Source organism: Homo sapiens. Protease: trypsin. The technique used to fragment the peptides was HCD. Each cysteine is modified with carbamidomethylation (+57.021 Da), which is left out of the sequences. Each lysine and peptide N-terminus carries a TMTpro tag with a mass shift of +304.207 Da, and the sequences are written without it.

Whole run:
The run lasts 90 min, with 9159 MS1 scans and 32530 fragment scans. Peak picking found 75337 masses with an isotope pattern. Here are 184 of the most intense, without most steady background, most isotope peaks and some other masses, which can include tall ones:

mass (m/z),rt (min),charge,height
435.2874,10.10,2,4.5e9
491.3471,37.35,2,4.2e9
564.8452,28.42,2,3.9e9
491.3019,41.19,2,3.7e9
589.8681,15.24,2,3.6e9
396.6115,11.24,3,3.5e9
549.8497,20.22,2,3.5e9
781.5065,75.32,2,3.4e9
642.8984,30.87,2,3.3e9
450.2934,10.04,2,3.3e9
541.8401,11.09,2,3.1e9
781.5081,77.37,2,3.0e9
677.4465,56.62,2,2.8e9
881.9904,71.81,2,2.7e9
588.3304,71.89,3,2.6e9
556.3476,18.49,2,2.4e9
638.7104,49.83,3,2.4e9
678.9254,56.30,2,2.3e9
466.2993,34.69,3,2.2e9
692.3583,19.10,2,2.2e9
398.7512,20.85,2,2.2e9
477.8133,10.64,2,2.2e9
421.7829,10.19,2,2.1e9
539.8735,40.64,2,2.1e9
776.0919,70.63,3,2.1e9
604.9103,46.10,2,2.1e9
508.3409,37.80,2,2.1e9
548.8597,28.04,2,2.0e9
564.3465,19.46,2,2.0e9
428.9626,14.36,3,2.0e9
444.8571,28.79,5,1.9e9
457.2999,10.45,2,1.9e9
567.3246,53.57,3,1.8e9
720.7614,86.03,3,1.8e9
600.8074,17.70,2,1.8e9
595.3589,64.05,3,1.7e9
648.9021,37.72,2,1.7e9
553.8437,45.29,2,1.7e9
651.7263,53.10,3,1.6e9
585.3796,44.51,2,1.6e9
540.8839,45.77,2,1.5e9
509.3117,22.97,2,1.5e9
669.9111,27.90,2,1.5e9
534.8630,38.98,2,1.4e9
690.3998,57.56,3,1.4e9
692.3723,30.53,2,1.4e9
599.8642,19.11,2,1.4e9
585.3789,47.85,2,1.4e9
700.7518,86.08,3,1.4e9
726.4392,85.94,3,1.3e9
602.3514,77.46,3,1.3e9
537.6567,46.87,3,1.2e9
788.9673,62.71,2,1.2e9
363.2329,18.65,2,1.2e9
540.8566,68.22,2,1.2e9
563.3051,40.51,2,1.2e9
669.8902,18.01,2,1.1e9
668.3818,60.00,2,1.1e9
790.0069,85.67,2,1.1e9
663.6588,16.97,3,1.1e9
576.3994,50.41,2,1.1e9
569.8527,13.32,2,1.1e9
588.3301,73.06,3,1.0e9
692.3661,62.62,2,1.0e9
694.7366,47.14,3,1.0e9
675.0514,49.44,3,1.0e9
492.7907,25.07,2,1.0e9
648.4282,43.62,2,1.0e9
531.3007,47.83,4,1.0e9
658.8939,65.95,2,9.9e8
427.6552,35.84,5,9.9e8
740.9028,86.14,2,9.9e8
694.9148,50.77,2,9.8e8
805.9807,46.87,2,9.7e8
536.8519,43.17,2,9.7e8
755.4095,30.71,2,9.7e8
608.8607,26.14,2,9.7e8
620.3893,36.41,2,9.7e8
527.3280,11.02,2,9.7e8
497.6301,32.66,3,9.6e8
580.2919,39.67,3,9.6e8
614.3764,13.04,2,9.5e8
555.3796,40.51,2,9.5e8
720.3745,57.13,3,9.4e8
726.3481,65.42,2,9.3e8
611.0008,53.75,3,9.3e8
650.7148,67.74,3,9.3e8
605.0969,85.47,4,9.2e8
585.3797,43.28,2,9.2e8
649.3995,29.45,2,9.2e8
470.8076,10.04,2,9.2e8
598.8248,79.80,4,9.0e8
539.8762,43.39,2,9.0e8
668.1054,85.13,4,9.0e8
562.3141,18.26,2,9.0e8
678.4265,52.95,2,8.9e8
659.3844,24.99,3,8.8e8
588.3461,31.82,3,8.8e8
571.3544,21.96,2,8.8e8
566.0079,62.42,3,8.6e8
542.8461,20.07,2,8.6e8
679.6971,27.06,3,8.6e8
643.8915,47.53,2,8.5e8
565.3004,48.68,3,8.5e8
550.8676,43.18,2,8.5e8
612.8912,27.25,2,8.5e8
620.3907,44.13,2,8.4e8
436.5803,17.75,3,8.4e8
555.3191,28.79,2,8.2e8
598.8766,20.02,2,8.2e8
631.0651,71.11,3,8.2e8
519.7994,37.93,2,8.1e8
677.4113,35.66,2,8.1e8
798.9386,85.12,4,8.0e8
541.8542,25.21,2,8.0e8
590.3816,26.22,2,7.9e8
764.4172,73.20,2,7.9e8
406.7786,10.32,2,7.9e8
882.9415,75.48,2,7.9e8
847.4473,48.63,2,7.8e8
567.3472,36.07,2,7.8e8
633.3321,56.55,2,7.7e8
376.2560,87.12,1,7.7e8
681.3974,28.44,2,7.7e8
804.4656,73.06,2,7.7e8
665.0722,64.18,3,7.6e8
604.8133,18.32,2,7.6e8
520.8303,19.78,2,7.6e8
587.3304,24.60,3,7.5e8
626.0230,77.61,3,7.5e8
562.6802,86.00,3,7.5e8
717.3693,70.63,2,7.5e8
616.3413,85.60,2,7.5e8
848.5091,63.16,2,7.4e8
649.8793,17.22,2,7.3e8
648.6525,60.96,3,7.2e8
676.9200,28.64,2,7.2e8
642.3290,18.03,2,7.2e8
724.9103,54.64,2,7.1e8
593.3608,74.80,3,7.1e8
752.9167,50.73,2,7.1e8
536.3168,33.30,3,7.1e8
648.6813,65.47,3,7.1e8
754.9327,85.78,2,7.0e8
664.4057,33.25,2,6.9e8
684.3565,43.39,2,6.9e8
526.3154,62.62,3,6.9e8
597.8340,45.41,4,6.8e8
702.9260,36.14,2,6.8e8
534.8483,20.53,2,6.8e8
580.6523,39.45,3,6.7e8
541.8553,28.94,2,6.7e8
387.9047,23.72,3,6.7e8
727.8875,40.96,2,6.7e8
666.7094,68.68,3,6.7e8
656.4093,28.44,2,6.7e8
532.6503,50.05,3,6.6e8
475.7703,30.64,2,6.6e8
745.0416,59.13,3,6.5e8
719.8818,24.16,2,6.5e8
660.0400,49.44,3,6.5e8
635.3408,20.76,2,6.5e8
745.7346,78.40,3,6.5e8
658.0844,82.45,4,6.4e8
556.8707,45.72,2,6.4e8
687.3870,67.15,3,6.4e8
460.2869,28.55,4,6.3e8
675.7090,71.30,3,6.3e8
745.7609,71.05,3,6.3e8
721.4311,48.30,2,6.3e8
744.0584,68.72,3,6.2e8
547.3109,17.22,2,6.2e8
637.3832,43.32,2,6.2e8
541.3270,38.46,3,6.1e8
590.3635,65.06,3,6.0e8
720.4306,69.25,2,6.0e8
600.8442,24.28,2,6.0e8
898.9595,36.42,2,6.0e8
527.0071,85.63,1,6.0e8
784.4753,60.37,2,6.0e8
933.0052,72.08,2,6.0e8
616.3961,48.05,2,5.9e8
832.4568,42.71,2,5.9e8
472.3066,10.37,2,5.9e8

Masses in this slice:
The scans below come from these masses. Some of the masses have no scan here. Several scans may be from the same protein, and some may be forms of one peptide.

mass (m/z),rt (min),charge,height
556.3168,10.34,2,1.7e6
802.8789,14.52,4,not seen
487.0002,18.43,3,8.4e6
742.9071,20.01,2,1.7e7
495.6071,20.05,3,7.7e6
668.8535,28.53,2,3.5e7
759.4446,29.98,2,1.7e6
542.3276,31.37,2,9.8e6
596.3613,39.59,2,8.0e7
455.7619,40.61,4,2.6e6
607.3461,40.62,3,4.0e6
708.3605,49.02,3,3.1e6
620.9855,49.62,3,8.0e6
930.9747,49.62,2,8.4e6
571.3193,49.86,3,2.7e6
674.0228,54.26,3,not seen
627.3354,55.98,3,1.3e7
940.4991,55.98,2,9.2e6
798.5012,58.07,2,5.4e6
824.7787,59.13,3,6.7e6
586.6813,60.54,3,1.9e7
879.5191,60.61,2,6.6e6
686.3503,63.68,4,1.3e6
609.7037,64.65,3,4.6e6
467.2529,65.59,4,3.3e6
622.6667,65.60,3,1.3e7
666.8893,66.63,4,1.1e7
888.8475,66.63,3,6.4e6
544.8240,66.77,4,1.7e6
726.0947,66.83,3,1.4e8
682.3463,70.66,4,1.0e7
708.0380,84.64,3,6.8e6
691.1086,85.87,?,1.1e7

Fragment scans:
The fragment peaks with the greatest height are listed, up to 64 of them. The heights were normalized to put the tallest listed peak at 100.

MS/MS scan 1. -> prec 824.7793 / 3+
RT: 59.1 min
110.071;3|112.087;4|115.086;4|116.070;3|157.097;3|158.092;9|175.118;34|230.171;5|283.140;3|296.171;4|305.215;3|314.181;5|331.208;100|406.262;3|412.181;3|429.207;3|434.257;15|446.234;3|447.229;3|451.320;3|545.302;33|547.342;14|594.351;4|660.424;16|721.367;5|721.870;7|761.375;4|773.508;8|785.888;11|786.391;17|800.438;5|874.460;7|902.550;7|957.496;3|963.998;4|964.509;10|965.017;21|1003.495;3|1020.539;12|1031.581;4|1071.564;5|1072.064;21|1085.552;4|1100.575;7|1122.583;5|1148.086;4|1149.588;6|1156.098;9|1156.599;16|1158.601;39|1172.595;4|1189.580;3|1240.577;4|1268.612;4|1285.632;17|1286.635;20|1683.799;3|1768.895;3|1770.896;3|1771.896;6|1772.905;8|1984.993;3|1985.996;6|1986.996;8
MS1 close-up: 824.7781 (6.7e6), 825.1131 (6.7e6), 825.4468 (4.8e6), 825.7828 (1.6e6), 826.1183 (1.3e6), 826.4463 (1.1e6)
Match: EIIIEERPGQELTDVN(deam)GVR
Match probability: 99%
Close rivals: -
Annotated peaks: 112.087 -> imm(R-NH3) | 157.097 -> GV internal | 158.092 -> y1-NH3 | 175.118 -> y1 | 283.140 -> PGQ internal | 305.215 -> whole tag | 314.181 -> y3-NH3 | 331.208 -> y3 | 406.262 -> a1 | 412.181 -> PGQE internal | 429.207 -> y4-NH3 | 434.257 -> b1 | 446.234 -> y4 | 545.302 -> y5 | 547.342 -> b2 | 594.351 -> b7 2+ | 660.424 -> b3 | 721.367 -> y13 2+ | 721.870 -> y13 2+ M+1 | 761.375 -> y7 | 773.508 -> b4 | 785.888 -> y14 2+ | 786.391 -> y14 2+ M+1 | 874.460 -> y8 | 902.550 -> b5 | 964.509 -> b14 2+ | 965.017 -> b14 2+ M+1 | 1003.495 -> y9 | 1031.581 -> b6 | 1071.564 -> b16 2+ | 1268.612 -> y12-NH3 | 1285.632 -> y12 | 1286.635 -> y12 M+1

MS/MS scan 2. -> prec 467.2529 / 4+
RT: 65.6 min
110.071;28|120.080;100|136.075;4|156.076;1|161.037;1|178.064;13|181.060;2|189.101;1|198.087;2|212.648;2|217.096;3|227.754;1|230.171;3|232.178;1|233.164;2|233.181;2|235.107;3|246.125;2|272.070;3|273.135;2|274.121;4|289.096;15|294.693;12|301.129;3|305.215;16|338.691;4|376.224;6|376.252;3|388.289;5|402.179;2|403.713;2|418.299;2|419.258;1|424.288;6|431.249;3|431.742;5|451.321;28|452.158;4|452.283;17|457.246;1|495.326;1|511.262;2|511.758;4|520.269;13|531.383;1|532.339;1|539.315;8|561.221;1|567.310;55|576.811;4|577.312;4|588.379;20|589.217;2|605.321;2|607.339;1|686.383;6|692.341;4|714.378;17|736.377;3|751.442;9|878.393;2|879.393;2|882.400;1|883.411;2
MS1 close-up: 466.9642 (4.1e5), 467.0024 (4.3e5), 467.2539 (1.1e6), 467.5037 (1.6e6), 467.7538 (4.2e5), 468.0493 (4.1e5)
Match: FDFLCQYHK
Match probability: 99%
Close rivals: -
Annotated peaks: 110.071 -> imm(H) | 120.080 -> imm(F) | 136.075 -> imm(Y) | 246.125 -> LC-CO internal | 273.135 -> YH-CO internal | 274.121 -> LC internal | 289.096 -> CQ internal | 294.693 -> y2 2+ | 301.129 -> YH internal | 305.215 -> whole tag | 376.224 -> y3 2+ | 402.179 -> LCQ internal | 424.288 -> a1 | 431.742 -> y4-NH3 2+ | 451.321 -> y1 | 452.158 -> CQY internal | 452.283 -> b1 | 511.758 -> y5-NH3 2+ | 520.269 -> y5 2+ | 539.315 -> a2 | 567.310 -> b2 | 576.811 -> y6 2+ | 577.312 -> y6 2+ M+1 | 588.379 -> y2 | 589.217 -> CQYH internal | 686.383 -> a3 | 714.378 -> b3 | 751.442 -> y3

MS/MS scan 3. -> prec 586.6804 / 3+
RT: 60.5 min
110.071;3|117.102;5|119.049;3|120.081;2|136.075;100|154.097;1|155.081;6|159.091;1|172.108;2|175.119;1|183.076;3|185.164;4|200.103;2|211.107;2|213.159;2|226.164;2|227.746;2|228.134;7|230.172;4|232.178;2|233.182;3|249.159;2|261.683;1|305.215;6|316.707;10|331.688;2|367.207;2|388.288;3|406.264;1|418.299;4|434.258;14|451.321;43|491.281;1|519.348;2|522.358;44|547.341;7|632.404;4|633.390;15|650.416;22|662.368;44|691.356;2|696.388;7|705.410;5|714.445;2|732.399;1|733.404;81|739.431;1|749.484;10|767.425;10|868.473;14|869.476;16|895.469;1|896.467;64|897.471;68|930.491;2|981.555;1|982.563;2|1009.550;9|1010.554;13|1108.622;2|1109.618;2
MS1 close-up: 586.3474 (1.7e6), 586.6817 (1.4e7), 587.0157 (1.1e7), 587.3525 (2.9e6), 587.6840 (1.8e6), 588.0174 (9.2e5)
Match: EIDAYIVQAK
Match probability: 99%
Close rivals: -
Annotated peaks: 136.075 -> imm(Y) | 172.108 -> QA-CO internal | 185.164 -> IV-CO internal | 200.103 -> QA internal | 213.159 -> IV internal | 226.164 -> y1 2+ | 228.134 -> VQ internal | 261.683 -> y2 2+ | 305.215 -> whole tag | 406.264 -> a1 | 434.258 -> b1 | 451.321 -> y1 | 519.348 -> a2 | 522.358 -> y2 | 547.341 -> b2 | 632.404 -> y3-H2O | 633.390 -> y3-NH3 | 650.416 -> y3 | 662.368 -> b3 | 705.410 -> a4 | 733.404 -> b4 | 749.484 -> y4 | 868.473 -> a5 | 896.467 -> b5 | 897.471 -> b5 M+1 | 981.555 -> a6 | 1009.550 -> b6 | 1108.622 -> b7

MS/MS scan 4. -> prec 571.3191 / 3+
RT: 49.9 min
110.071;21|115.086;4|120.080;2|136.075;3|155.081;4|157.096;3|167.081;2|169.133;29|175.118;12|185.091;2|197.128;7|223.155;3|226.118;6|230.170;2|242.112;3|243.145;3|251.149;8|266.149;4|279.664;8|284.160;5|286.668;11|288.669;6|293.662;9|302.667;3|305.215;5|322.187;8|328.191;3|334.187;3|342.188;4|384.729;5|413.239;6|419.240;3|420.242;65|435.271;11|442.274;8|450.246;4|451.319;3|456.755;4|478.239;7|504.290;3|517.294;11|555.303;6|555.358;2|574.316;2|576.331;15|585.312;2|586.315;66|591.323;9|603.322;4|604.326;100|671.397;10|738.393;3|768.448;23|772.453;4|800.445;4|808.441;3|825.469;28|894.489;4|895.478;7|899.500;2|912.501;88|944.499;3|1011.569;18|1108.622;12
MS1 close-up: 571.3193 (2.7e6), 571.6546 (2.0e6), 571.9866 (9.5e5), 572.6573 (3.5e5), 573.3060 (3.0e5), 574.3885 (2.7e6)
Match: DPSPVSGPVHLFR
Match probability: 99%
Close rivals: -
Annotated peaks: 110.071 -> imm(H) | 120.080 -> imm(F) | 155.081 -> GP internal | 157.096 -> PS-CO internal | 167.081 -> PS-H2O internal | 169.133 -> PV-CO internal | 175.118 -> y1 | 185.091 -> PS internal | 197.128 -> PV internal | 223.155 -> HL-CO internal | 242.112 -> SGP internal | 251.149 -> HL internal | 266.149 -> SPV-H2O internal | 284.160 -> SPV internal | 286.668 -> y4 2+ | 305.215 -> whole tag | 322.187 -> y2 | 334.187 -> PVH internal | 384.729 -> y6 2+ | 413.239 -> y7 2+ | 420.242 -> b1 | 435.271 -> y3 | 456.755 -> y8 2+ | 517.294 -> b2 | 555.303 -> y4-NH3 | 576.331 -> a3 | 586.315 -> b3-H2O | 604.326 -> b3 | 671.397 -> y5 | 768.448 -> y6 | 772.453 -> a5 | 800.445 -> b5 | 808.441 -> y7-NH3 | 825.469 -> y7 | 894.489 -> y8-H2O | 895.478 -> y8-NH3 | 912.501 -> y8 | 944.499 -> b7 | 1011.569 -> y9 | 1108.622 -> y10

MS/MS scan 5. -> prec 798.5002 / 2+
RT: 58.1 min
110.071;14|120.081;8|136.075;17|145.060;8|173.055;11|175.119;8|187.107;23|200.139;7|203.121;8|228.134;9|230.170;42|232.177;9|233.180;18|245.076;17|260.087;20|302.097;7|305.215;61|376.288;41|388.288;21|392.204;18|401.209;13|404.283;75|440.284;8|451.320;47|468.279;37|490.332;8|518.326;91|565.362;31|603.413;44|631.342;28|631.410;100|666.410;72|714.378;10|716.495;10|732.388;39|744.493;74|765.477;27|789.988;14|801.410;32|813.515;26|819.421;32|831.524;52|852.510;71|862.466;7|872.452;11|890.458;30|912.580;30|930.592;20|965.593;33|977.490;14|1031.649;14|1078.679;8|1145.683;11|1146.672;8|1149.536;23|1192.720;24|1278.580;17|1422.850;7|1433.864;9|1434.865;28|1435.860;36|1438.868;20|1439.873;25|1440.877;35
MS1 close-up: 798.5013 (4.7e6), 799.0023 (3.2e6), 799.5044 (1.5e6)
Match: VNIISVTNK
Match probability: 99%
Close rivals: -
Annotated peaks: 187.107 -> SV internal | 200.139 -> NI-CO internal | 228.134 -> NI internal | 305.215 -> whole tag | 376.288 -> a1 | 404.283 -> b1 | 451.320 -> y1 | 490.332 -> a2 | 518.326 -> b2 | 565.362 -> y2 | 603.413 -> a3 | 631.410 -> b3 | 666.410 -> y3 | 716.495 -> a4 | 744.493 -> b4 | 765.477 -> y4 | 789.988 -> p-NH3 2+ | 813.515 -> b5-H2O | 831.524 -> b5 | 852.510 -> y5 | 912.580 -> b6-H2O | 930.592 -> b6 | 965.593 -> y6 | 1031.649 -> b7 | 1078.679 -> y7 | 1145.683 -> b8 | 1192.720 -> y8

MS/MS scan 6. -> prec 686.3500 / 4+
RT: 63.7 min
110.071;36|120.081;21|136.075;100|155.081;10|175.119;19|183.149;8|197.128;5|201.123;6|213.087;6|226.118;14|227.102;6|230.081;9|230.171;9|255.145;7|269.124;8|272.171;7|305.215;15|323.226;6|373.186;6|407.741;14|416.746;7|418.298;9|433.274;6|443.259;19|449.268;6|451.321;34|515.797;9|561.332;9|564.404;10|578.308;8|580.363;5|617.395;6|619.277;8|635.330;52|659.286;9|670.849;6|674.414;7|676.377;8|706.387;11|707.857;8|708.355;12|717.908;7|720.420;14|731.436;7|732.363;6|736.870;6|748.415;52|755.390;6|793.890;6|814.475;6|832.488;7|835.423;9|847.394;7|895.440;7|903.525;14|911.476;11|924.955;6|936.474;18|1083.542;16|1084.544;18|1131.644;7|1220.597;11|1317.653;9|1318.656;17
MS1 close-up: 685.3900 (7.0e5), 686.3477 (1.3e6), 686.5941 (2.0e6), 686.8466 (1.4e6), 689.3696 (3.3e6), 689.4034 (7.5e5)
Match: GSEGLYM(ox)VNGPPHFTESTVFPR
Match probability: 90%
Close rivals: -
Annotated peaks: 110.071 -> imm(H) | 120.081 -> imm(F) | 136.075 -> imm(Y) | 155.081 -> GP internal | 175.119 -> y1 | 201.123 -> TV internal | 255.145 -> y2-NH3 | 269.124 -> NGP internal | 272.171 -> y2 | 305.215 -> whole tag | 449.268 -> b2 | 578.308 -> b3 | 635.330 -> b4 | 706.387 -> y6 | 707.857 -> y12 2+ | 708.355 -> y12 2+ M+1 | 720.420 -> a5 | 748.415 -> b5 | 835.423 -> y7 | 911.476 -> b6 | 936.474 -> y8 | 1083.542 -> y9 | 1084.544 -> y9 M+1 | 1220.597 -> y10 | 1317.653 -> y11

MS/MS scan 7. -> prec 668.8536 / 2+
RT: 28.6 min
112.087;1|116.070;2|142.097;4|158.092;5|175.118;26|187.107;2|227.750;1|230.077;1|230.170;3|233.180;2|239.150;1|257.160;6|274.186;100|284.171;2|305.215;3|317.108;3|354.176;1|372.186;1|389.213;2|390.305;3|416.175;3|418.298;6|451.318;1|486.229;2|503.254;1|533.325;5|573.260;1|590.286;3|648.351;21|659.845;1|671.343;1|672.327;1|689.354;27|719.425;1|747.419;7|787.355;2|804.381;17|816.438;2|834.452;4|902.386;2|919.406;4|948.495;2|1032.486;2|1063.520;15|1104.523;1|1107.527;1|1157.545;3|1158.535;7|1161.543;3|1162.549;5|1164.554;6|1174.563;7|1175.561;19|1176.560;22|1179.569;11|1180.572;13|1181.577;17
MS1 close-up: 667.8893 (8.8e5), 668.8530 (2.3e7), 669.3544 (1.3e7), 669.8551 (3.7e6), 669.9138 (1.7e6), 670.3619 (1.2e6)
Match: LDDVSNDVR
Match probability: 99%
Close rivals: -
Annotated peaks: 112.087 -> imm(R-NH3) | 158.092 -> y1-NH3 | 175.118 -> y1 | 187.107 -> VS internal | 230.077 -> ND internal | 257.160 -> y2-NH3 | 274.186 -> y2 | 305.215 -> whole tag | 317.108 -> SND internal | 372.186 -> y3-NH3 | 389.213 -> y3 | 390.305 -> a1 | 416.175 -> DVSN internal | 418.298 -> b1 | 486.229 -> y4-NH3 | 503.254 -> y4 | 533.325 -> b2 | 573.260 -> y5-NH3 | 590.286 -> y5 | 648.351 -> b3 | 659.845 -> p-H2O 2+ | 671.343 -> y6-H2O | 672.327 -> y6-NH3 | 689.354 -> y6 | 719.425 -> a4 | 747.419 -> b4 | 787.355 -> y7-NH3 | 804.381 -> y7 | 816.438 -> b5-H2O | 834.452 -> b5 | 902.386 -> y8-NH3 | 919.406 -> y8 | 948.495 -> b6 | 1063.520 -> b7

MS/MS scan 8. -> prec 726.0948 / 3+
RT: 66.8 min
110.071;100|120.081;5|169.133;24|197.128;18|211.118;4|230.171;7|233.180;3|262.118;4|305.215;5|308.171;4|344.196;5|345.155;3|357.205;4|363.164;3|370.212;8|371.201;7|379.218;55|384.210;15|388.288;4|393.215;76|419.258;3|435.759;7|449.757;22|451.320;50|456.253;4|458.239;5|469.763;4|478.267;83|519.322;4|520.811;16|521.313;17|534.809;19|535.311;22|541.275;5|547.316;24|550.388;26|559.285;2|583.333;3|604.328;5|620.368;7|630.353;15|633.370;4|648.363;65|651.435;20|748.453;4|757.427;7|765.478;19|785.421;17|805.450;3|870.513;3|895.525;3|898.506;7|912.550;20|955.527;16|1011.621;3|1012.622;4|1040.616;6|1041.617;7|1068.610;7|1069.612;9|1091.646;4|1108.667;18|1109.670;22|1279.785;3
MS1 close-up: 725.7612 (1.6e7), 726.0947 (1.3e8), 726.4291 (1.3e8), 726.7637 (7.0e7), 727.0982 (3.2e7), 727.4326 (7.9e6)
Match: GGQTHLGLPVFNTVK
Match probability: 99%
Close rivals: -
Annotated peaks: 110.071 -> imm(H) | 120.081 -> imm(F) | 169.133 -> PV-CO internal | 197.128 -> PV internal | 262.118 -> FN internal | 305.215 -> whole tag | 308.171 -> HLG internal | 344.196 -> PVF internal | 345.155 -> FNT-H2O internal | 363.164 -> FNT internal | 384.210 -> b5-H2O 2+ | 393.215 -> b5 2+ | 419.258 -> b2 | 449.757 -> b6 2+ | 451.320 -> y1 | 458.239 -> PVFN internal | 478.267 -> b7 2+ | 519.322 -> a3 | 534.809 -> b8 2+ | 535.311 -> b8 2+ M+1 | 547.316 -> b3 | 550.388 -> y2 | 559.285 -> PVFNT internal | 583.333 -> b9 2+ | 620.368 -> a4 | 630.353 -> b4-H2O | 648.363 -> b4 | 651.435 -> y3 | 748.453 -> y4-NH3 | 757.427 -> a5 | 765.478 -> y4 | 785.421 -> b5 | 870.513 -> y13-H2O 2+ | 895.525 -> y5-NH3 | 898.506 -> b6 | 912.550 -> y5 | 955.527 -> b7 | 1011.621 -> y6 | 1012.622 -> y6 M+1 | 1040.616 -> a8 | 1041.617 -> a8 M+1 | 1068.610 -> b8 | 1091.646 -> y7-NH3 | 1108.667 -> y7 | 1109.670 -> y7 M+1

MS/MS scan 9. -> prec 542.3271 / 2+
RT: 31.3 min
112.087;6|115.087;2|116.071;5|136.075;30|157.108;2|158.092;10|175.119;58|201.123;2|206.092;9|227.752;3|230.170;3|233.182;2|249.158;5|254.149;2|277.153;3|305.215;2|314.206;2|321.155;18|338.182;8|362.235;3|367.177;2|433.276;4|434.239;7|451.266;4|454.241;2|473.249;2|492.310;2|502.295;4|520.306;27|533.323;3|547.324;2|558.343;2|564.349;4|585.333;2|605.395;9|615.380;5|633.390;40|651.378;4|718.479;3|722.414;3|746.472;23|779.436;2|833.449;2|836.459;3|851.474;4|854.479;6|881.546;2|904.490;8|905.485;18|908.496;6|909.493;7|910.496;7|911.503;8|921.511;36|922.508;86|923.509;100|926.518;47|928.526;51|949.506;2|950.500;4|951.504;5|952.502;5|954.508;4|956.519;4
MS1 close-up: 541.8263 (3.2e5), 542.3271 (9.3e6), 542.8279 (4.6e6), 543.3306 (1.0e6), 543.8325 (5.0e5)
Match: GASLLYR
Match probability: 90%
Close rivals: GASLIYR (10%)
The sequence fits with Ile and with Leu.
Annotated peaks (top candidate): 112.087 -> imm(R-NH3) | 136.075 -> imm(Y) | 157.108 -> y1-H2O | 158.092 -> y1-NH3 | 175.119 -> y1 | 305.215 -> whole tag | 314.206 -> SLL internal | 321.155 -> y2-NH3 | 338.182 -> y2 | 362.235 -> b1 | 433.276 -> b2 | 434.239 -> y3-NH3 | 451.266 -> y3 | 492.310 -> a3 | 502.295 -> b3-H2O | 520.306 -> b3 | 533.323 -> p-H2O 2+ | 547.324 -> y4-NH3 | 564.349 -> y4 | 605.395 -> a4 | 615.380 -> b4-H2O | 633.390 -> b4 | 651.378 -> y5 | 718.479 -> a5 | 722.414 -> y6 | 746.472 -> b5

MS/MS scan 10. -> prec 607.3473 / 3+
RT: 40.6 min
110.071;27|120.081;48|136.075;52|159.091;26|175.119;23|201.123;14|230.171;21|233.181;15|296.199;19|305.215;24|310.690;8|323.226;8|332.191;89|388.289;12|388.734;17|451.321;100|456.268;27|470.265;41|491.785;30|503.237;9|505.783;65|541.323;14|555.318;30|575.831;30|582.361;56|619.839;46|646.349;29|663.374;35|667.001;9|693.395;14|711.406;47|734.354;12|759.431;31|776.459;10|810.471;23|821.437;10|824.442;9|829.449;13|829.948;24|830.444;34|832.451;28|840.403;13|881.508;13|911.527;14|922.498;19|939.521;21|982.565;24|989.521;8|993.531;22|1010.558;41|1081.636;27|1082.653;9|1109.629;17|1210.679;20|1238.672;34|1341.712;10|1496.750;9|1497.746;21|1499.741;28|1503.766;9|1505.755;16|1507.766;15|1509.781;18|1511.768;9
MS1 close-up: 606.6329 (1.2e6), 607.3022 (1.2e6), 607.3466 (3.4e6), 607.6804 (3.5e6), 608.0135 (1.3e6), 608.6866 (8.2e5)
Match: RSDLYAVEMK
Match probability: 99%
Close rivals: -
Annotated peaks: 136.075 -> imm(Y) | 305.215 -> whole tag | 332.191 -> b3 2+ | 388.734 -> b4 2+ | 451.321 -> y1 | 470.265 -> b5 2+ | 505.783 -> b6 2+ | 555.318 -> b7 2+ | 582.361 -> y2 | 619.839 -> b8 2+ | 646.349 -> b3-NH3 | 663.374 -> b3 | 693.395 -> y3-H2O | 711.406 -> y3 | 759.431 -> b4-NH3 | 776.459 -> b4 | 810.471 -> y4 | 881.508 -> y5 | 911.527 -> a5 | 922.498 -> b5-NH3 | 939.521 -> b5 | 982.565 -> a6 | 993.531 -> b6-NH3 | 1010.558 -> b6 | 1081.636 -> a7 | 1109.629 -> b7 | 1210.679 -> a8 | 1238.672 -> b8 | 1341.712 -> y9-H2O

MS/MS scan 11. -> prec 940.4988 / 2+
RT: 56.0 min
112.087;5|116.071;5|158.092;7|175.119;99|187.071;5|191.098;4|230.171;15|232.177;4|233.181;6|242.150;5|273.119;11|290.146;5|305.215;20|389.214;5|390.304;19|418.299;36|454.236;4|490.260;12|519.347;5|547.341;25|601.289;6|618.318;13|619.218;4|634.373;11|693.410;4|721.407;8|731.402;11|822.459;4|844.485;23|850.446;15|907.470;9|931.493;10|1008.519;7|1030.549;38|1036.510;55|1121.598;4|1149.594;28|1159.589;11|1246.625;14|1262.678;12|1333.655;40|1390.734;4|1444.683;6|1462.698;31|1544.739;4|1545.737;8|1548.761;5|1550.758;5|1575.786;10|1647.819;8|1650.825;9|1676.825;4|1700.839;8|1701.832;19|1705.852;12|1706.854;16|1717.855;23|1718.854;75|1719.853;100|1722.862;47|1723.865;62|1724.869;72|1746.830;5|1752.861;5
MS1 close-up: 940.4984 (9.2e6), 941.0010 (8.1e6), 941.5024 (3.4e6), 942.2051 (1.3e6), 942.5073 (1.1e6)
Match: LESSEGEIIQTVDR
Match probability: 99%
Close rivals: -
Annotated peaks: 112.087 -> imm(R-NH3) | 158.092 -> y1-NH3 | 175.119 -> y1 | 187.071 -> EG internal | 242.150 -> IQ internal | 273.119 -> y2-NH3 | 290.146 -> y2 | 305.215 -> whole tag | 389.214 -> y3 | 390.304 -> a1 | 418.299 -> b1 | 490.260 -> y4 | 519.347 -> a2 | 547.341 -> b2 | 601.289 -> y5-NH3 | 618.318 -> y5 | 634.373 -> b3 | 693.410 -> a4 | 721.407 -> b4 | 731.402 -> y6 | 844.485 -> y7 | 850.446 -> b5 | 907.470 -> b6 | 931.493 -> p-H2O 2+ | 1008.519 -> a7 | 1030.549 -> y9 | 1036.510 -> b7 | 1121.598 -> a8 | 1149.594 -> b8 | 1159.589 -> y10 | 1246.625 -> y11 | 1262.678 -> b9 | 1333.655 -> y12 | 1390.734 -> b10 | 1444.683 -> y13-H2O | 1462.698 -> y13

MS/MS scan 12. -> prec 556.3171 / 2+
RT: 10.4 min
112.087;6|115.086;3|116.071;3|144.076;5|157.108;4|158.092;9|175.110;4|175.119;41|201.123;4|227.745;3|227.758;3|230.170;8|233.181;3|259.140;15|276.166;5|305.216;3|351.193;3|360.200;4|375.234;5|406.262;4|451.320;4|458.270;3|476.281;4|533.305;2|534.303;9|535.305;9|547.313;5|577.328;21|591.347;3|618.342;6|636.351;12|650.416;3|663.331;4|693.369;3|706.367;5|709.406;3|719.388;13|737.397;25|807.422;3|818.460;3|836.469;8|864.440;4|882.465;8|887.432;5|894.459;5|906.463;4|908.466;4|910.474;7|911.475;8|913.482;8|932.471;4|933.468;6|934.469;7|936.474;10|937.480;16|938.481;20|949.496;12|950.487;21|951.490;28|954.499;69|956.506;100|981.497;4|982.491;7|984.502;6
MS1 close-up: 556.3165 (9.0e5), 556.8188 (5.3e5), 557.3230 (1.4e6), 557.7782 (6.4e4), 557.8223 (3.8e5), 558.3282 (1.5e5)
Match: TETTVTR
Match probability: 99%
Close rivals: -
Annotated peaks: 112.087 -> imm(R-NH3) | 157.108 -> y1-H2O | 158.092 -> y1-NH3 | 175.119 -> y1 | 259.140 -> y2-NH3 | 276.166 -> y2 | 305.216 -> whole tag | 375.234 -> y3 | 406.262 -> b1 | 458.270 -> y4-H2O | 476.281 -> y4 | 535.305 -> b2 | 547.313 -> p-H2O 2+ | 577.328 -> y5 | 618.342 -> b3-H2O | 636.351 -> b3 | 706.367 -> y6 | 709.406 -> a4 | 719.388 -> b4-H2O | 737.397 -> b4 | 818.460 -> b5-H2O | 836.469 -> b5

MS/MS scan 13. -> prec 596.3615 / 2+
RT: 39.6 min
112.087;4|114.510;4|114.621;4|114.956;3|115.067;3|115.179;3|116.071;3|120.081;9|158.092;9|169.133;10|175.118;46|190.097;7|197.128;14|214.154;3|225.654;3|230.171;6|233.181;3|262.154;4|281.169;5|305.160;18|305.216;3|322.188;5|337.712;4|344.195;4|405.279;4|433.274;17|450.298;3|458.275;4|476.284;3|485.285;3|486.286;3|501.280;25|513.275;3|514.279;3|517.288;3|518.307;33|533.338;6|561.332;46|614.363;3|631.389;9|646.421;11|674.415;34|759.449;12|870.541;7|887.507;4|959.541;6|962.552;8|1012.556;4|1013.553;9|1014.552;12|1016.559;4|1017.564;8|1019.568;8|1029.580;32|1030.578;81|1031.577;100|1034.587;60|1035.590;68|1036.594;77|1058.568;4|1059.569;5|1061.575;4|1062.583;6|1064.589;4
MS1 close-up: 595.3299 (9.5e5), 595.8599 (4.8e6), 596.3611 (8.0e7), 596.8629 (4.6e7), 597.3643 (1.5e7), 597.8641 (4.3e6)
Match: QQIPVFR
Match probability: 99%
Close rivals: -
Annotated peaks: 112.087 -> imm(R-NH3) | 120.081 -> imm(F) | 158.092 -> y1-NH3 | 175.118 -> y1 | 305.160 -> y2-NH3 | 305.216 -> whole tag | 322.188 -> y2 | 344.195 -> PVF internal | 405.279 -> a1 | 433.274 -> b1 | 501.280 -> y4-NH3 | 518.307 -> y4 | 533.338 -> a2 | 561.332 -> b2 | 614.363 -> y5-NH3 | 631.389 -> y5 | 646.421 -> a3 | 674.415 -> b3 | 759.449 -> y6 | 870.541 -> b5

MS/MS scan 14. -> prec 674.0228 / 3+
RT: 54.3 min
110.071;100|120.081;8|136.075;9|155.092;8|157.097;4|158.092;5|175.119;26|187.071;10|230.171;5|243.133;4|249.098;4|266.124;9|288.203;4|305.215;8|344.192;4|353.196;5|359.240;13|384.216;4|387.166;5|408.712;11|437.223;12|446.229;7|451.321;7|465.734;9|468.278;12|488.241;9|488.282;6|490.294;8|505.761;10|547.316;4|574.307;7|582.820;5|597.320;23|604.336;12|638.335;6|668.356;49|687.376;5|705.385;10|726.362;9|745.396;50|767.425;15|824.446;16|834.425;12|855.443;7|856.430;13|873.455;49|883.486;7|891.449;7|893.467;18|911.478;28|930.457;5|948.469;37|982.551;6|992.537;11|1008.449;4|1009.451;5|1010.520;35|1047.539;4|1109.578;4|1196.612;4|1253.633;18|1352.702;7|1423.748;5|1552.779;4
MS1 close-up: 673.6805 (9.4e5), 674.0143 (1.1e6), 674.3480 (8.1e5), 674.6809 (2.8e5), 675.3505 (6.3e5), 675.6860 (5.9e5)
Match: YEAVGSVHQAWEAIR
Match probability: 99%
Close rivals: -
Annotated peaks: 110.071 -> imm(H) | 136.075 -> imm(Y) | 157.097 -> VG internal | 158.092 -> y1-NH3 | 175.119 -> y1 | 266.124 -> HQ internal | 288.203 -> y2 | 305.215 -> whole tag | 359.240 -> y3 | 387.166 -> AWE internal | 468.278 -> b1 | 488.282 -> y4 | 505.761 -> y8 2+ | 574.307 -> b8 2+ | 597.320 -> b2 | 638.335 -> b9 2+ | 668.356 -> b3 | 745.396 -> y6 | 767.425 -> b4 | 824.446 -> b5 | 855.443 -> y7-H2O | 856.430 -> y7-NH3 | 873.455 -> y7 | 883.486 -> a6 | 893.467 -> b6-H2O | 911.478 -> b6 | 992.537 -> b7-H2O | 1010.520 -> y8 | 1109.578 -> y9 | 1196.612 -> y10 | 1253.633 -> y11 | 1352.702 -> y12 | 1423.748 -> y13 | 1552.779 -> y14

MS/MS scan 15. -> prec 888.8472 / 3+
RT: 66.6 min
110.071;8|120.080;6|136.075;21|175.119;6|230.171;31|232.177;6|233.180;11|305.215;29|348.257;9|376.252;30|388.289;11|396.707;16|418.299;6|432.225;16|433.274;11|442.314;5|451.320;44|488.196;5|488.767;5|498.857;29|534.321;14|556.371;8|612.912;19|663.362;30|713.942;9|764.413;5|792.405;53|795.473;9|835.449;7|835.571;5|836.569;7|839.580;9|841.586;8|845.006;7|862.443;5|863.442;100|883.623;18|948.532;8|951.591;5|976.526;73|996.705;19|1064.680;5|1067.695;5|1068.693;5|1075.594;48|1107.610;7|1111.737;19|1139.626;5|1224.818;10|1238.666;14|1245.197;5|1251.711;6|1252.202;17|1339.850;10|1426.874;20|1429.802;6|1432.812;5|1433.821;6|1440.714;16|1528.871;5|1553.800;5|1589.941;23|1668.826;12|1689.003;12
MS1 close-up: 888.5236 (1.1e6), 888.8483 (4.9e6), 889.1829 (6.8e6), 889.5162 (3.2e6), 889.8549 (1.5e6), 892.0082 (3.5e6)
Match: AGTEEAIVYSDIDLKK
Match probability: 99%
Close rivals: -
Annotated peaks: 136.075 -> imm(Y) | 305.215 -> whole tag | 348.257 -> a1 | 376.252 -> b1 | 433.274 -> b2 | 442.314 -> y2 2+ | 451.320 -> y1 | 498.857 -> y3 2+ | 534.321 -> b3 | 556.371 -> y4 2+ | 612.912 -> y5 2+ | 663.362 -> b4 | 713.942 -> y7 2+ | 764.413 -> a5 | 792.405 -> b5 | 795.473 -> y8 2+ | 835.449 -> a6 | 845.006 -> y9 2+ | 863.442 -> b6 | 883.623 -> y2 | 948.532 -> a7 | 976.526 -> b7 | 996.705 -> y3 | 1075.594 -> b8 | 1107.610 -> b15 2+ | 1111.737 -> y4 | 1224.818 -> y5 | 1238.666 -> b9 | 1339.850 -> y6 | 1426.874 -> y7 | 1440.714 -> b11 | 1553.800 -> b12 | 1589.941 -> y8 | 1668.826 -> b13 | 1689.003 -> y9

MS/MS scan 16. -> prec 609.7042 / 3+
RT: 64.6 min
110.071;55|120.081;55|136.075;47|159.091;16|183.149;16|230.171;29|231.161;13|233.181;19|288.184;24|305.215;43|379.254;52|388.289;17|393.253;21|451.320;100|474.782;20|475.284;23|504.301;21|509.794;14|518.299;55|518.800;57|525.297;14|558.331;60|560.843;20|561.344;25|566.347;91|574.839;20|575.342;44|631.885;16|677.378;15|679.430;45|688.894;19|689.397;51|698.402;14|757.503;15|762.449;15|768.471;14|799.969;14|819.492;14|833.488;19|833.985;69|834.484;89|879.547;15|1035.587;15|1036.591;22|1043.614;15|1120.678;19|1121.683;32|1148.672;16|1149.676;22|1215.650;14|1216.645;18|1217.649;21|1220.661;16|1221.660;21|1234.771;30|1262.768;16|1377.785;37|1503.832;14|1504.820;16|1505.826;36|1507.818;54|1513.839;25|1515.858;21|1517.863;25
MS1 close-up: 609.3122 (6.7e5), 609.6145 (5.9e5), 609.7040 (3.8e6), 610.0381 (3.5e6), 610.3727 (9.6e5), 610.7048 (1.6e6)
Match: RNPIYSLIDK
Match probability: 99%
Close rivals: -
Annotated peaks: 136.075 -> imm(Y) | 231.161 -> b1 2+ | 288.184 -> b2 2+ | 305.215 -> whole tag | 393.253 -> b4 2+ | 451.320 -> y1 | 474.782 -> b5 2+ | 475.284 -> b5 2+ M+1 | 518.299 -> b6 2+ | 518.800 -> b6 2+ M+1 | 558.331 -> b2-NH3 | 566.347 -> y2 | 574.839 -> b7 2+ | 679.430 -> y3 | 688.894 -> b9 2+ | 768.471 -> b4-NH3 | 879.547 -> y5 | 1035.587 -> b6 | 1120.678 -> a7 | 1148.672 -> b7 | 1149.676 -> b7 M+1

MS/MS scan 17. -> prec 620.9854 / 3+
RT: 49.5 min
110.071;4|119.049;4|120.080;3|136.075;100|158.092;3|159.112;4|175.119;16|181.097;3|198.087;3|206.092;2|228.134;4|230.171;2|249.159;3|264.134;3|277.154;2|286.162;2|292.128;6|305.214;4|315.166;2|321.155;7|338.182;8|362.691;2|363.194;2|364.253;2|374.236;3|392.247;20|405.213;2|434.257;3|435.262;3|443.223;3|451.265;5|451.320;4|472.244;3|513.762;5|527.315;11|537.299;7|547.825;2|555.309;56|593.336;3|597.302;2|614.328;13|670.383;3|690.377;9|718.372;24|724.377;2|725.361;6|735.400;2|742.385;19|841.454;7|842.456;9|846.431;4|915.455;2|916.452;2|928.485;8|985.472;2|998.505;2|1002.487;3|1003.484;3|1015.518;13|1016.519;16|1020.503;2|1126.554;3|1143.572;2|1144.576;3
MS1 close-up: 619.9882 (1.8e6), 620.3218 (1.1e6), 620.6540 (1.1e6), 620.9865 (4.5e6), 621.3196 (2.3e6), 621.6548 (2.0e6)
Match: SYYQSSVQYLYR
Match probability: 99%
Close rivals: -
Annotated peaks: 136.075 -> imm(Y) | 158.092 -> y1-NH3 | 175.119 -> y1 | 228.134 -> VQ internal | 249.159 -> YL-CO internal | 264.134 -> YQ-CO internal | 277.154 -> YL internal | 292.128 -> YQ internal | 305.214 -> whole tag | 315.166 -> SVQ internal | 321.155 -> y2-NH3 | 338.182 -> y2 | 364.253 -> a1 | 392.247 -> b1 | 405.213 -> QYL internal | 451.265 -> y3 | 527.315 -> a2 | 537.299 -> b2-H2O | 555.309 -> b2 | 597.302 -> y4-NH3 | 614.328 -> y4 | 690.377 -> a3 | 718.372 -> b3 | 725.361 -> y5-NH3 | 742.385 -> y5 | 841.454 -> y6 | 846.431 -> b4 | 915.455 -> b5-H2O | 916.452 -> b5-H2O M+1 | 928.485 -> y7 | 1002.487 -> b6-H2O | 1003.484 -> b6-H2O M+1 | 1015.518 -> y8 | 1016.519 -> y8 M+1 | 1020.503 -> b6 | 1126.554 -> y9-NH3 | 1143.572 -> y9

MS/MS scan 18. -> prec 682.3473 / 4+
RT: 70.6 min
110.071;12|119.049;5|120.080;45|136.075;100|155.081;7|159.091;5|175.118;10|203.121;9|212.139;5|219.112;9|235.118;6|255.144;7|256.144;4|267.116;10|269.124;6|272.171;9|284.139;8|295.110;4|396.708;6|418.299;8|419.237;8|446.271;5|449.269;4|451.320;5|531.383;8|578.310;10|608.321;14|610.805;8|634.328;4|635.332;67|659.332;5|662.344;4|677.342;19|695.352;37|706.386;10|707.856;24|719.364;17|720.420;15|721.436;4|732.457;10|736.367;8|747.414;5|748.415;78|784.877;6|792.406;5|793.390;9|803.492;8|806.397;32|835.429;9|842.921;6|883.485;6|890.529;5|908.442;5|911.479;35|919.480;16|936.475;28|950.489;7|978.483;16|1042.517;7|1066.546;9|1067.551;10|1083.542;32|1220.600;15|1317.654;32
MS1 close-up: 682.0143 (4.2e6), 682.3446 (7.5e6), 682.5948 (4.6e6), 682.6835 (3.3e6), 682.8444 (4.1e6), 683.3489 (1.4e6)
Compared with scan 6, this peptide measures about 16.01 Da lighter. Recurring here: that scan's y2, y6, y7, y8, y9, y10, y11 and y12 2+.
Match: GSEGLYMVNGPPHFTESTVFPR
Match probability: 99%
Close rivals: -
Annotated peaks: 110.071 -> imm(H) | 120.080 -> imm(F) | 136.075 -> imm(Y) | 155.081 -> GP internal | 175.118 -> y1 | 235.118 -> PH internal | 255.144 -> y2-NH3 | 267.116 -> YM-CO internal | 269.124 -> NGP internal | 272.171 -> y2 | 295.110 -> YM internal | 419.237 -> y3 | 449.269 -> b2 | 578.310 -> b3 | 610.805 -> y10 2+ | 635.332 -> b4 | 659.332 -> y11 2+ | 706.386 -> y6 | 707.856 -> y12 2+ | 720.420 -> a5 | 736.367 -> y13 2+ | 748.415 -> b5 | 784.877 -> y14-NH3 2+ | 793.390 -> y14 2+ | 835.429 -> y7 | 842.921 -> y15 2+ | 883.485 -> a6 | 908.442 -> y16 2+ | 911.479 -> b6 | 936.475 -> y8 | 1042.517 -> b7 | 1083.542 -> y9 | 1220.600 -> y10 | 1317.654 -> y11

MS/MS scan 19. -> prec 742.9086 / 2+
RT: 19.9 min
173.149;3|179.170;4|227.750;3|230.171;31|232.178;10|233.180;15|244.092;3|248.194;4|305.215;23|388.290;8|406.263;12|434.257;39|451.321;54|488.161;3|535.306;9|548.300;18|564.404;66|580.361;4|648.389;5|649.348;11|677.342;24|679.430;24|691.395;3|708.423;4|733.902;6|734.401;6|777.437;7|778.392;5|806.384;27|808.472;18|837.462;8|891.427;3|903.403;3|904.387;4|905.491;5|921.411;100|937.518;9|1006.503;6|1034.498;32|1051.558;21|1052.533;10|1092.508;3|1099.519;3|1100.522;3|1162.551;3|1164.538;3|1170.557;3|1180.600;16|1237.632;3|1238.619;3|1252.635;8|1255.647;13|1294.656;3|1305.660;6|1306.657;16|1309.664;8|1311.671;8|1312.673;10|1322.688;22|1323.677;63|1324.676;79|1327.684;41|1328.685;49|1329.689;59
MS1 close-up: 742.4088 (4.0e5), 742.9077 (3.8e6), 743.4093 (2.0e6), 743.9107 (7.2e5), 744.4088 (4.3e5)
Match: ENEEDLK
Match probability: 99%
Close rivals: -
Annotated peaks: 244.092 -> NE internal | 305.215 -> whole tag | 406.263 -> a1 | 434.257 -> b1 | 451.321 -> y1 | 488.161 -> NEED internal | 548.300 -> b2 | 564.404 -> y2 | 649.348 -> a3 | 677.342 -> b3 | 679.430 -> y3 | 733.902 -> p-H2O 2+ | 734.401 -> p-NH3 2+ | 778.392 -> a4 | 806.384 -> b4 | 808.472 -> y4 | 903.403 -> b5-H2O | 904.387 -> b5-NH3 | 921.411 -> b5 | 937.518 -> y5 | 1006.503 -> a6 | 1034.498 -> b6 | 1051.558 -> y6

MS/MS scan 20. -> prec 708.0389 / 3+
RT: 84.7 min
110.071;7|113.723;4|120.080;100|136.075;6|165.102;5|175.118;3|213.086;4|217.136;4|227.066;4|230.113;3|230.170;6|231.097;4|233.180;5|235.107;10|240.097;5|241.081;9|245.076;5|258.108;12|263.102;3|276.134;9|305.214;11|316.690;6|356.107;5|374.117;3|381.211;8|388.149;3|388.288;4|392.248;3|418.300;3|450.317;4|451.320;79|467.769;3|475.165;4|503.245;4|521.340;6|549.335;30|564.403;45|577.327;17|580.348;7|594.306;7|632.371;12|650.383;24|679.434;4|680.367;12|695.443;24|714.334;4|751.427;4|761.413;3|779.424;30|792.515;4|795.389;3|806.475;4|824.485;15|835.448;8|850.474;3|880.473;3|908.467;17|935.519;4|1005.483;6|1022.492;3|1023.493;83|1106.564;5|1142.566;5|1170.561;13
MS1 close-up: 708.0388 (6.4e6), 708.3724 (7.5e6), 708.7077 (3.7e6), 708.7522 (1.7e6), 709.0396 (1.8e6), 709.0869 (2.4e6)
Match: PFTEEDFQEMIK
Match probability: 99%
Close rivals: -
Annotated peaks: 120.080 -> imm(F) | 213.086 -> TE-H2O internal | 227.066 -> ED-H2O internal | 230.113 -> QE-CO internal | 231.097 -> TE internal | 235.107 -> DF-CO internal | 240.097 -> QE-H2O internal | 245.076 -> ED internal | 258.108 -> QE internal | 263.102 -> DF internal | 276.134 -> FQ internal | 305.214 -> whole tag | 356.107 -> EED-H2O internal | 374.117 -> EED internal | 451.320 -> y1 | 467.769 -> y5-H2O 2+ | 475.165 -> TEED internal | 521.340 -> a2 | 549.335 -> b2 | 564.403 -> y2 | 632.371 -> b3-H2O | 650.383 -> b3 | 695.443 -> y3 | 751.427 -> a4 | 761.413 -> b4-H2O | 779.424 -> b4 | 806.475 -> y4-H2O | 824.485 -> y4 | 880.473 -> a5 | 908.467 -> b5 | 935.519 -> y5-NH3 | 1005.483 -> b6-H2O | 1023.493 -> b6 | 1142.566 -> a7 | 1170.561 -> b7

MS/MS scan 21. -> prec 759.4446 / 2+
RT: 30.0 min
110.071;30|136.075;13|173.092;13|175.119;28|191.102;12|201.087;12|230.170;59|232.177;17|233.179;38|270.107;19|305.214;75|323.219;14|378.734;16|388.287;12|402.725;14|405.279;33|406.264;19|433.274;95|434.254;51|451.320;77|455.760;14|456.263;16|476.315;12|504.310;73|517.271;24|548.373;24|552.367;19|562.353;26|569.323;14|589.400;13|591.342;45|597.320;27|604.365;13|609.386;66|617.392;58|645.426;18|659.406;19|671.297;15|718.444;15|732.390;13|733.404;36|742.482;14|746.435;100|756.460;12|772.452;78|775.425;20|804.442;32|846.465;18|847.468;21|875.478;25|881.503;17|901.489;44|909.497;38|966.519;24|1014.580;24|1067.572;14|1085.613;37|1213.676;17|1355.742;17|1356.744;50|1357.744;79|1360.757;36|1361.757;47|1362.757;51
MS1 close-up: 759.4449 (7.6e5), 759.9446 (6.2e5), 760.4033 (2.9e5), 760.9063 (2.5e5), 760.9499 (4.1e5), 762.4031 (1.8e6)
Match: QALEYGTK
Match probability: 99%
Close rivals: -
Annotated peaks: 136.075 -> imm(Y) | 305.214 -> whole tag | 405.279 -> a1 | 433.274 -> b1 | 451.320 -> y1 | 476.315 -> a2 | 504.310 -> b2 | 552.367 -> y2 | 589.400 -> a3 | 609.386 -> y3 | 617.392 -> b3 | 718.444 -> a4 | 746.435 -> b4 | 772.452 -> y4 | 881.503 -> a5 | 901.489 -> y5 | 909.497 -> b5 | 966.519 -> b6 | 1014.580 -> y6 | 1067.572 -> b7 | 1085.613 -> y7

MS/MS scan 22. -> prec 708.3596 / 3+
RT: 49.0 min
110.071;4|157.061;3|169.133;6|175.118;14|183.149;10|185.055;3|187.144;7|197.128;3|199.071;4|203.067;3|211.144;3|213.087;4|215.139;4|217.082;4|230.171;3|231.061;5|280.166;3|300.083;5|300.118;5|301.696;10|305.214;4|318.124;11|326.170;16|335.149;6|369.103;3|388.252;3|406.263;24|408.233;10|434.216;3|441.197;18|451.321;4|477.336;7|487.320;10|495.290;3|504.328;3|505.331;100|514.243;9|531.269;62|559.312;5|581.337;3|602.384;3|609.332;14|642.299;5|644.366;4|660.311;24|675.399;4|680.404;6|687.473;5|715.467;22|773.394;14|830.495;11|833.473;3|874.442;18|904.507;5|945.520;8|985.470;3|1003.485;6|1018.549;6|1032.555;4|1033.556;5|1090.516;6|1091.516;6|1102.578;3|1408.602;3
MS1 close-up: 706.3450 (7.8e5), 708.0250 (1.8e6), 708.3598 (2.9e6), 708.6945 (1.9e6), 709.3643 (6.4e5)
Match: TVPIDDSSETLEPVCR picked at isotope +1
Match probability: 99%
Close rivals: -
Annotated peaks: 169.133 -> VP-CO internal | 175.118 -> y1 | 183.149 -> PI-CO internal | 185.055 -> DS-H2O internal | 187.144 -> TL-CO internal | 197.128 -> VP internal | 199.071 -> SE-H2O internal | 203.067 -> DS internal | 211.144 -> PI internal | 215.139 -> TL internal | 217.082 -> SE internal | 231.061 -> DD internal | 305.214 -> whole tag | 318.124 -> y2-NH3 | 326.170 -> PID internal | 335.149 -> y2 | 406.263 -> b1 | 434.216 -> y3 | 441.197 -> PIDD internal | 477.336 -> a2 | 487.320 -> b2-H2O | 505.331 -> b2 | 514.243 -> y4-NH3 | 531.269 -> y4 | 602.384 -> b3 | 642.299 -> y5-H2O | 660.311 -> y5 | 687.473 -> a4 | 715.467 -> b4 | 773.394 -> y6 | 830.495 -> b5 | 874.442 -> y7 | 945.520 -> b6 | 985.470 -> y8-H2O | 1003.485 -> y8 | 1032.555 -> b7 | 1033.556 -> b7 M+1 | 1090.516 -> y9 | 1091.516 -> y9 M+1

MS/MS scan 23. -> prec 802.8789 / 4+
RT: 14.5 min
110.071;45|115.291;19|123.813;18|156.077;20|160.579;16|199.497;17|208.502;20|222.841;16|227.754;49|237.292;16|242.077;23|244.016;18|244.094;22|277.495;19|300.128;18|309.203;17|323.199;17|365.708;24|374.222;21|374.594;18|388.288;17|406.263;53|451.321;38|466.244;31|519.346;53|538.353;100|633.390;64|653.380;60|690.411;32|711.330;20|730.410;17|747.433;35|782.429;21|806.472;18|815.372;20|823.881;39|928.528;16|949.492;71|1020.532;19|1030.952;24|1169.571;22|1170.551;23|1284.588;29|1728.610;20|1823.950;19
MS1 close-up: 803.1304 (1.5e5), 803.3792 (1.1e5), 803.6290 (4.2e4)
Match: TLNGGSDAQDGNQPQHN(deam)GESNEDSK
Match probability: 75%
Close rivals: TLNGGSDAQDGNQPQHNGESN(deam)EDSK (20%)
Same sequence; the site is what is uncertain.
Annotated peaks (top candidate): 110.071 -> imm(H) | 244.094 -> QD internal | 300.128 -> GNQ internal | 406.263 -> b1 | 451.321 -> y1 | 519.346 -> b2 | 538.353 -> y2 | 633.390 -> b3 | 653.380 -> y3 | 690.411 -> b4 | 711.330 -> y10 2+ | 730.410 -> b5-NH3 | 747.433 -> b5 | 782.429 -> y4 | 815.372 -> y12-NH3 2+ | 823.881 -> y12 2+ | 949.492 -> b7 | 1020.532 -> b8 | 1030.952 -> y16 2+ | 1169.571 -> y8 | 1284.588 -> y9

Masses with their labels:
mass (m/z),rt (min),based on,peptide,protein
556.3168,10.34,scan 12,TETTVTR,HAX1
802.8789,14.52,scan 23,TLNGGSDAQDGNQPQHN(deam)GESNEDSK (site uncertain),PSIP1
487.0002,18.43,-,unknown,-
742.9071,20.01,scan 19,ENEEDLK,DNAAF5
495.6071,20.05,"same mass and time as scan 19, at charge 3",ENEEDLK,DNAAF5
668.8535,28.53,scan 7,LDDVSNDVR,DNAAF5
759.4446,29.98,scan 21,QALEYGTK,SUCLG1
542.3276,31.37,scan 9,GASLLYR,REEP4 (or a close relative)
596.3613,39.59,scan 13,QQIPVFR,NIT2
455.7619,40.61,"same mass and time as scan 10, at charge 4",RSDLYAVEMK,NIT2
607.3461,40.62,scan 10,RSDLYAVEMK,NIT2
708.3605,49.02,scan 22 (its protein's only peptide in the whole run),TVPIDDSSETLEPVCR picked at isotope +1,USP16 (rests on one peptide)
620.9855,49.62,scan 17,SYYQSSVQYLYR,DNAAF5
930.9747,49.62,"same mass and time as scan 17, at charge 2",SYYQSSVQYLYR,DNAAF5
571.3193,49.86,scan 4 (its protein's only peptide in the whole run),DPSPVSGPVHLFR,GNPTG (rests on one peptide)
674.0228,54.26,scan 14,YEAVGSVHQAWEAIR,MRI1
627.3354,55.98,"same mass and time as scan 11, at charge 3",LESSEGEIIQTVDR,SCAF11
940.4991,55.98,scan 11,LESSEGEIIQTVDR,SCAF11
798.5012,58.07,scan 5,VNIISVTNK,EIF2A
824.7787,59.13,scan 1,EIIIEERPGQELTDVN(deam)GVR,MRI1
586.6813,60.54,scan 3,EIDAYIVQAK,REEP4
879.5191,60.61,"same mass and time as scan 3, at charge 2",EIDAYIVQAK,REEP4
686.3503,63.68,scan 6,GSEGLYM(ox)VNGPPHFTESTVFPR,EIF2A
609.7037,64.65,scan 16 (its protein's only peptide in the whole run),RNPIYSLIDK,TAF1D (rests on one peptide)
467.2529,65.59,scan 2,FDFLCQYHK,OLA1
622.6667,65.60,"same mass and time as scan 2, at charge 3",FDFLCQYHK,OLA1
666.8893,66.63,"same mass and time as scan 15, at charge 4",AGTEEAIVYSDIDLKK,NIT2
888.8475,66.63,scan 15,AGTEEAIVYSDIDLKK,NIT2
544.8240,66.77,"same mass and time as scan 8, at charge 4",GGQTHLGLPVFNTVK,SUCLG1
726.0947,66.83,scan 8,GGQTHLGLPVFNTVK,SUCLG1
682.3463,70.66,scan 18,GSEGLYMVNGPPHFTESTVFPR,EIF2A
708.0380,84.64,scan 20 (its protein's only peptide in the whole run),PFTEEDFQEMIK,MPP7 (rests on one peptide)
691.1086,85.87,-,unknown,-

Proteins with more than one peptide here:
- Scans 1 and 14: 2 peptides of Methylthioribose-1-phosphate isomerase (MRI1, Q9BV20). These scans cover residues 27-41 and 294-312 of its 369 residues.
- Scans 3 and 9: 2 peptides of Receptor expression-enhancing protein 4 (REEP4, Q9H6H4). These scans cover residues 83-89 and 102-111 of its 257 residues. 1 of the peptides could also come from a close relative.
- Scans 5, 6 and 18: 2 peptides of Eukaryotic translation initiation factor 2A (EIF2A, Q9BY44). These scans cover residues 12-33 and 59-67 of its 585 residues.
- Scans 7, 17 and 19: 3 peptides of Dynein axonemal assembly factor 5 (DNAAF5, Q86Y56). These scans cover residues 319-325, 752-760 and 781-792 of its 855 residues.
- Scans 8 and 21: 2 peptides of Succinate--CoA ligase [ADP/GDP-forming] subunit alpha, mitochondrial (SUCLG1, P53597). These scans cover residues 74-81 and 91-105 of its 346 residues.
- Scans 10, 13 and 15: 3 peptides of Omega-amidase NIT2 (NIT2, Q9NQR4). These scans cover residues 235-250, 256-262 and 265-274 of its 276 residues.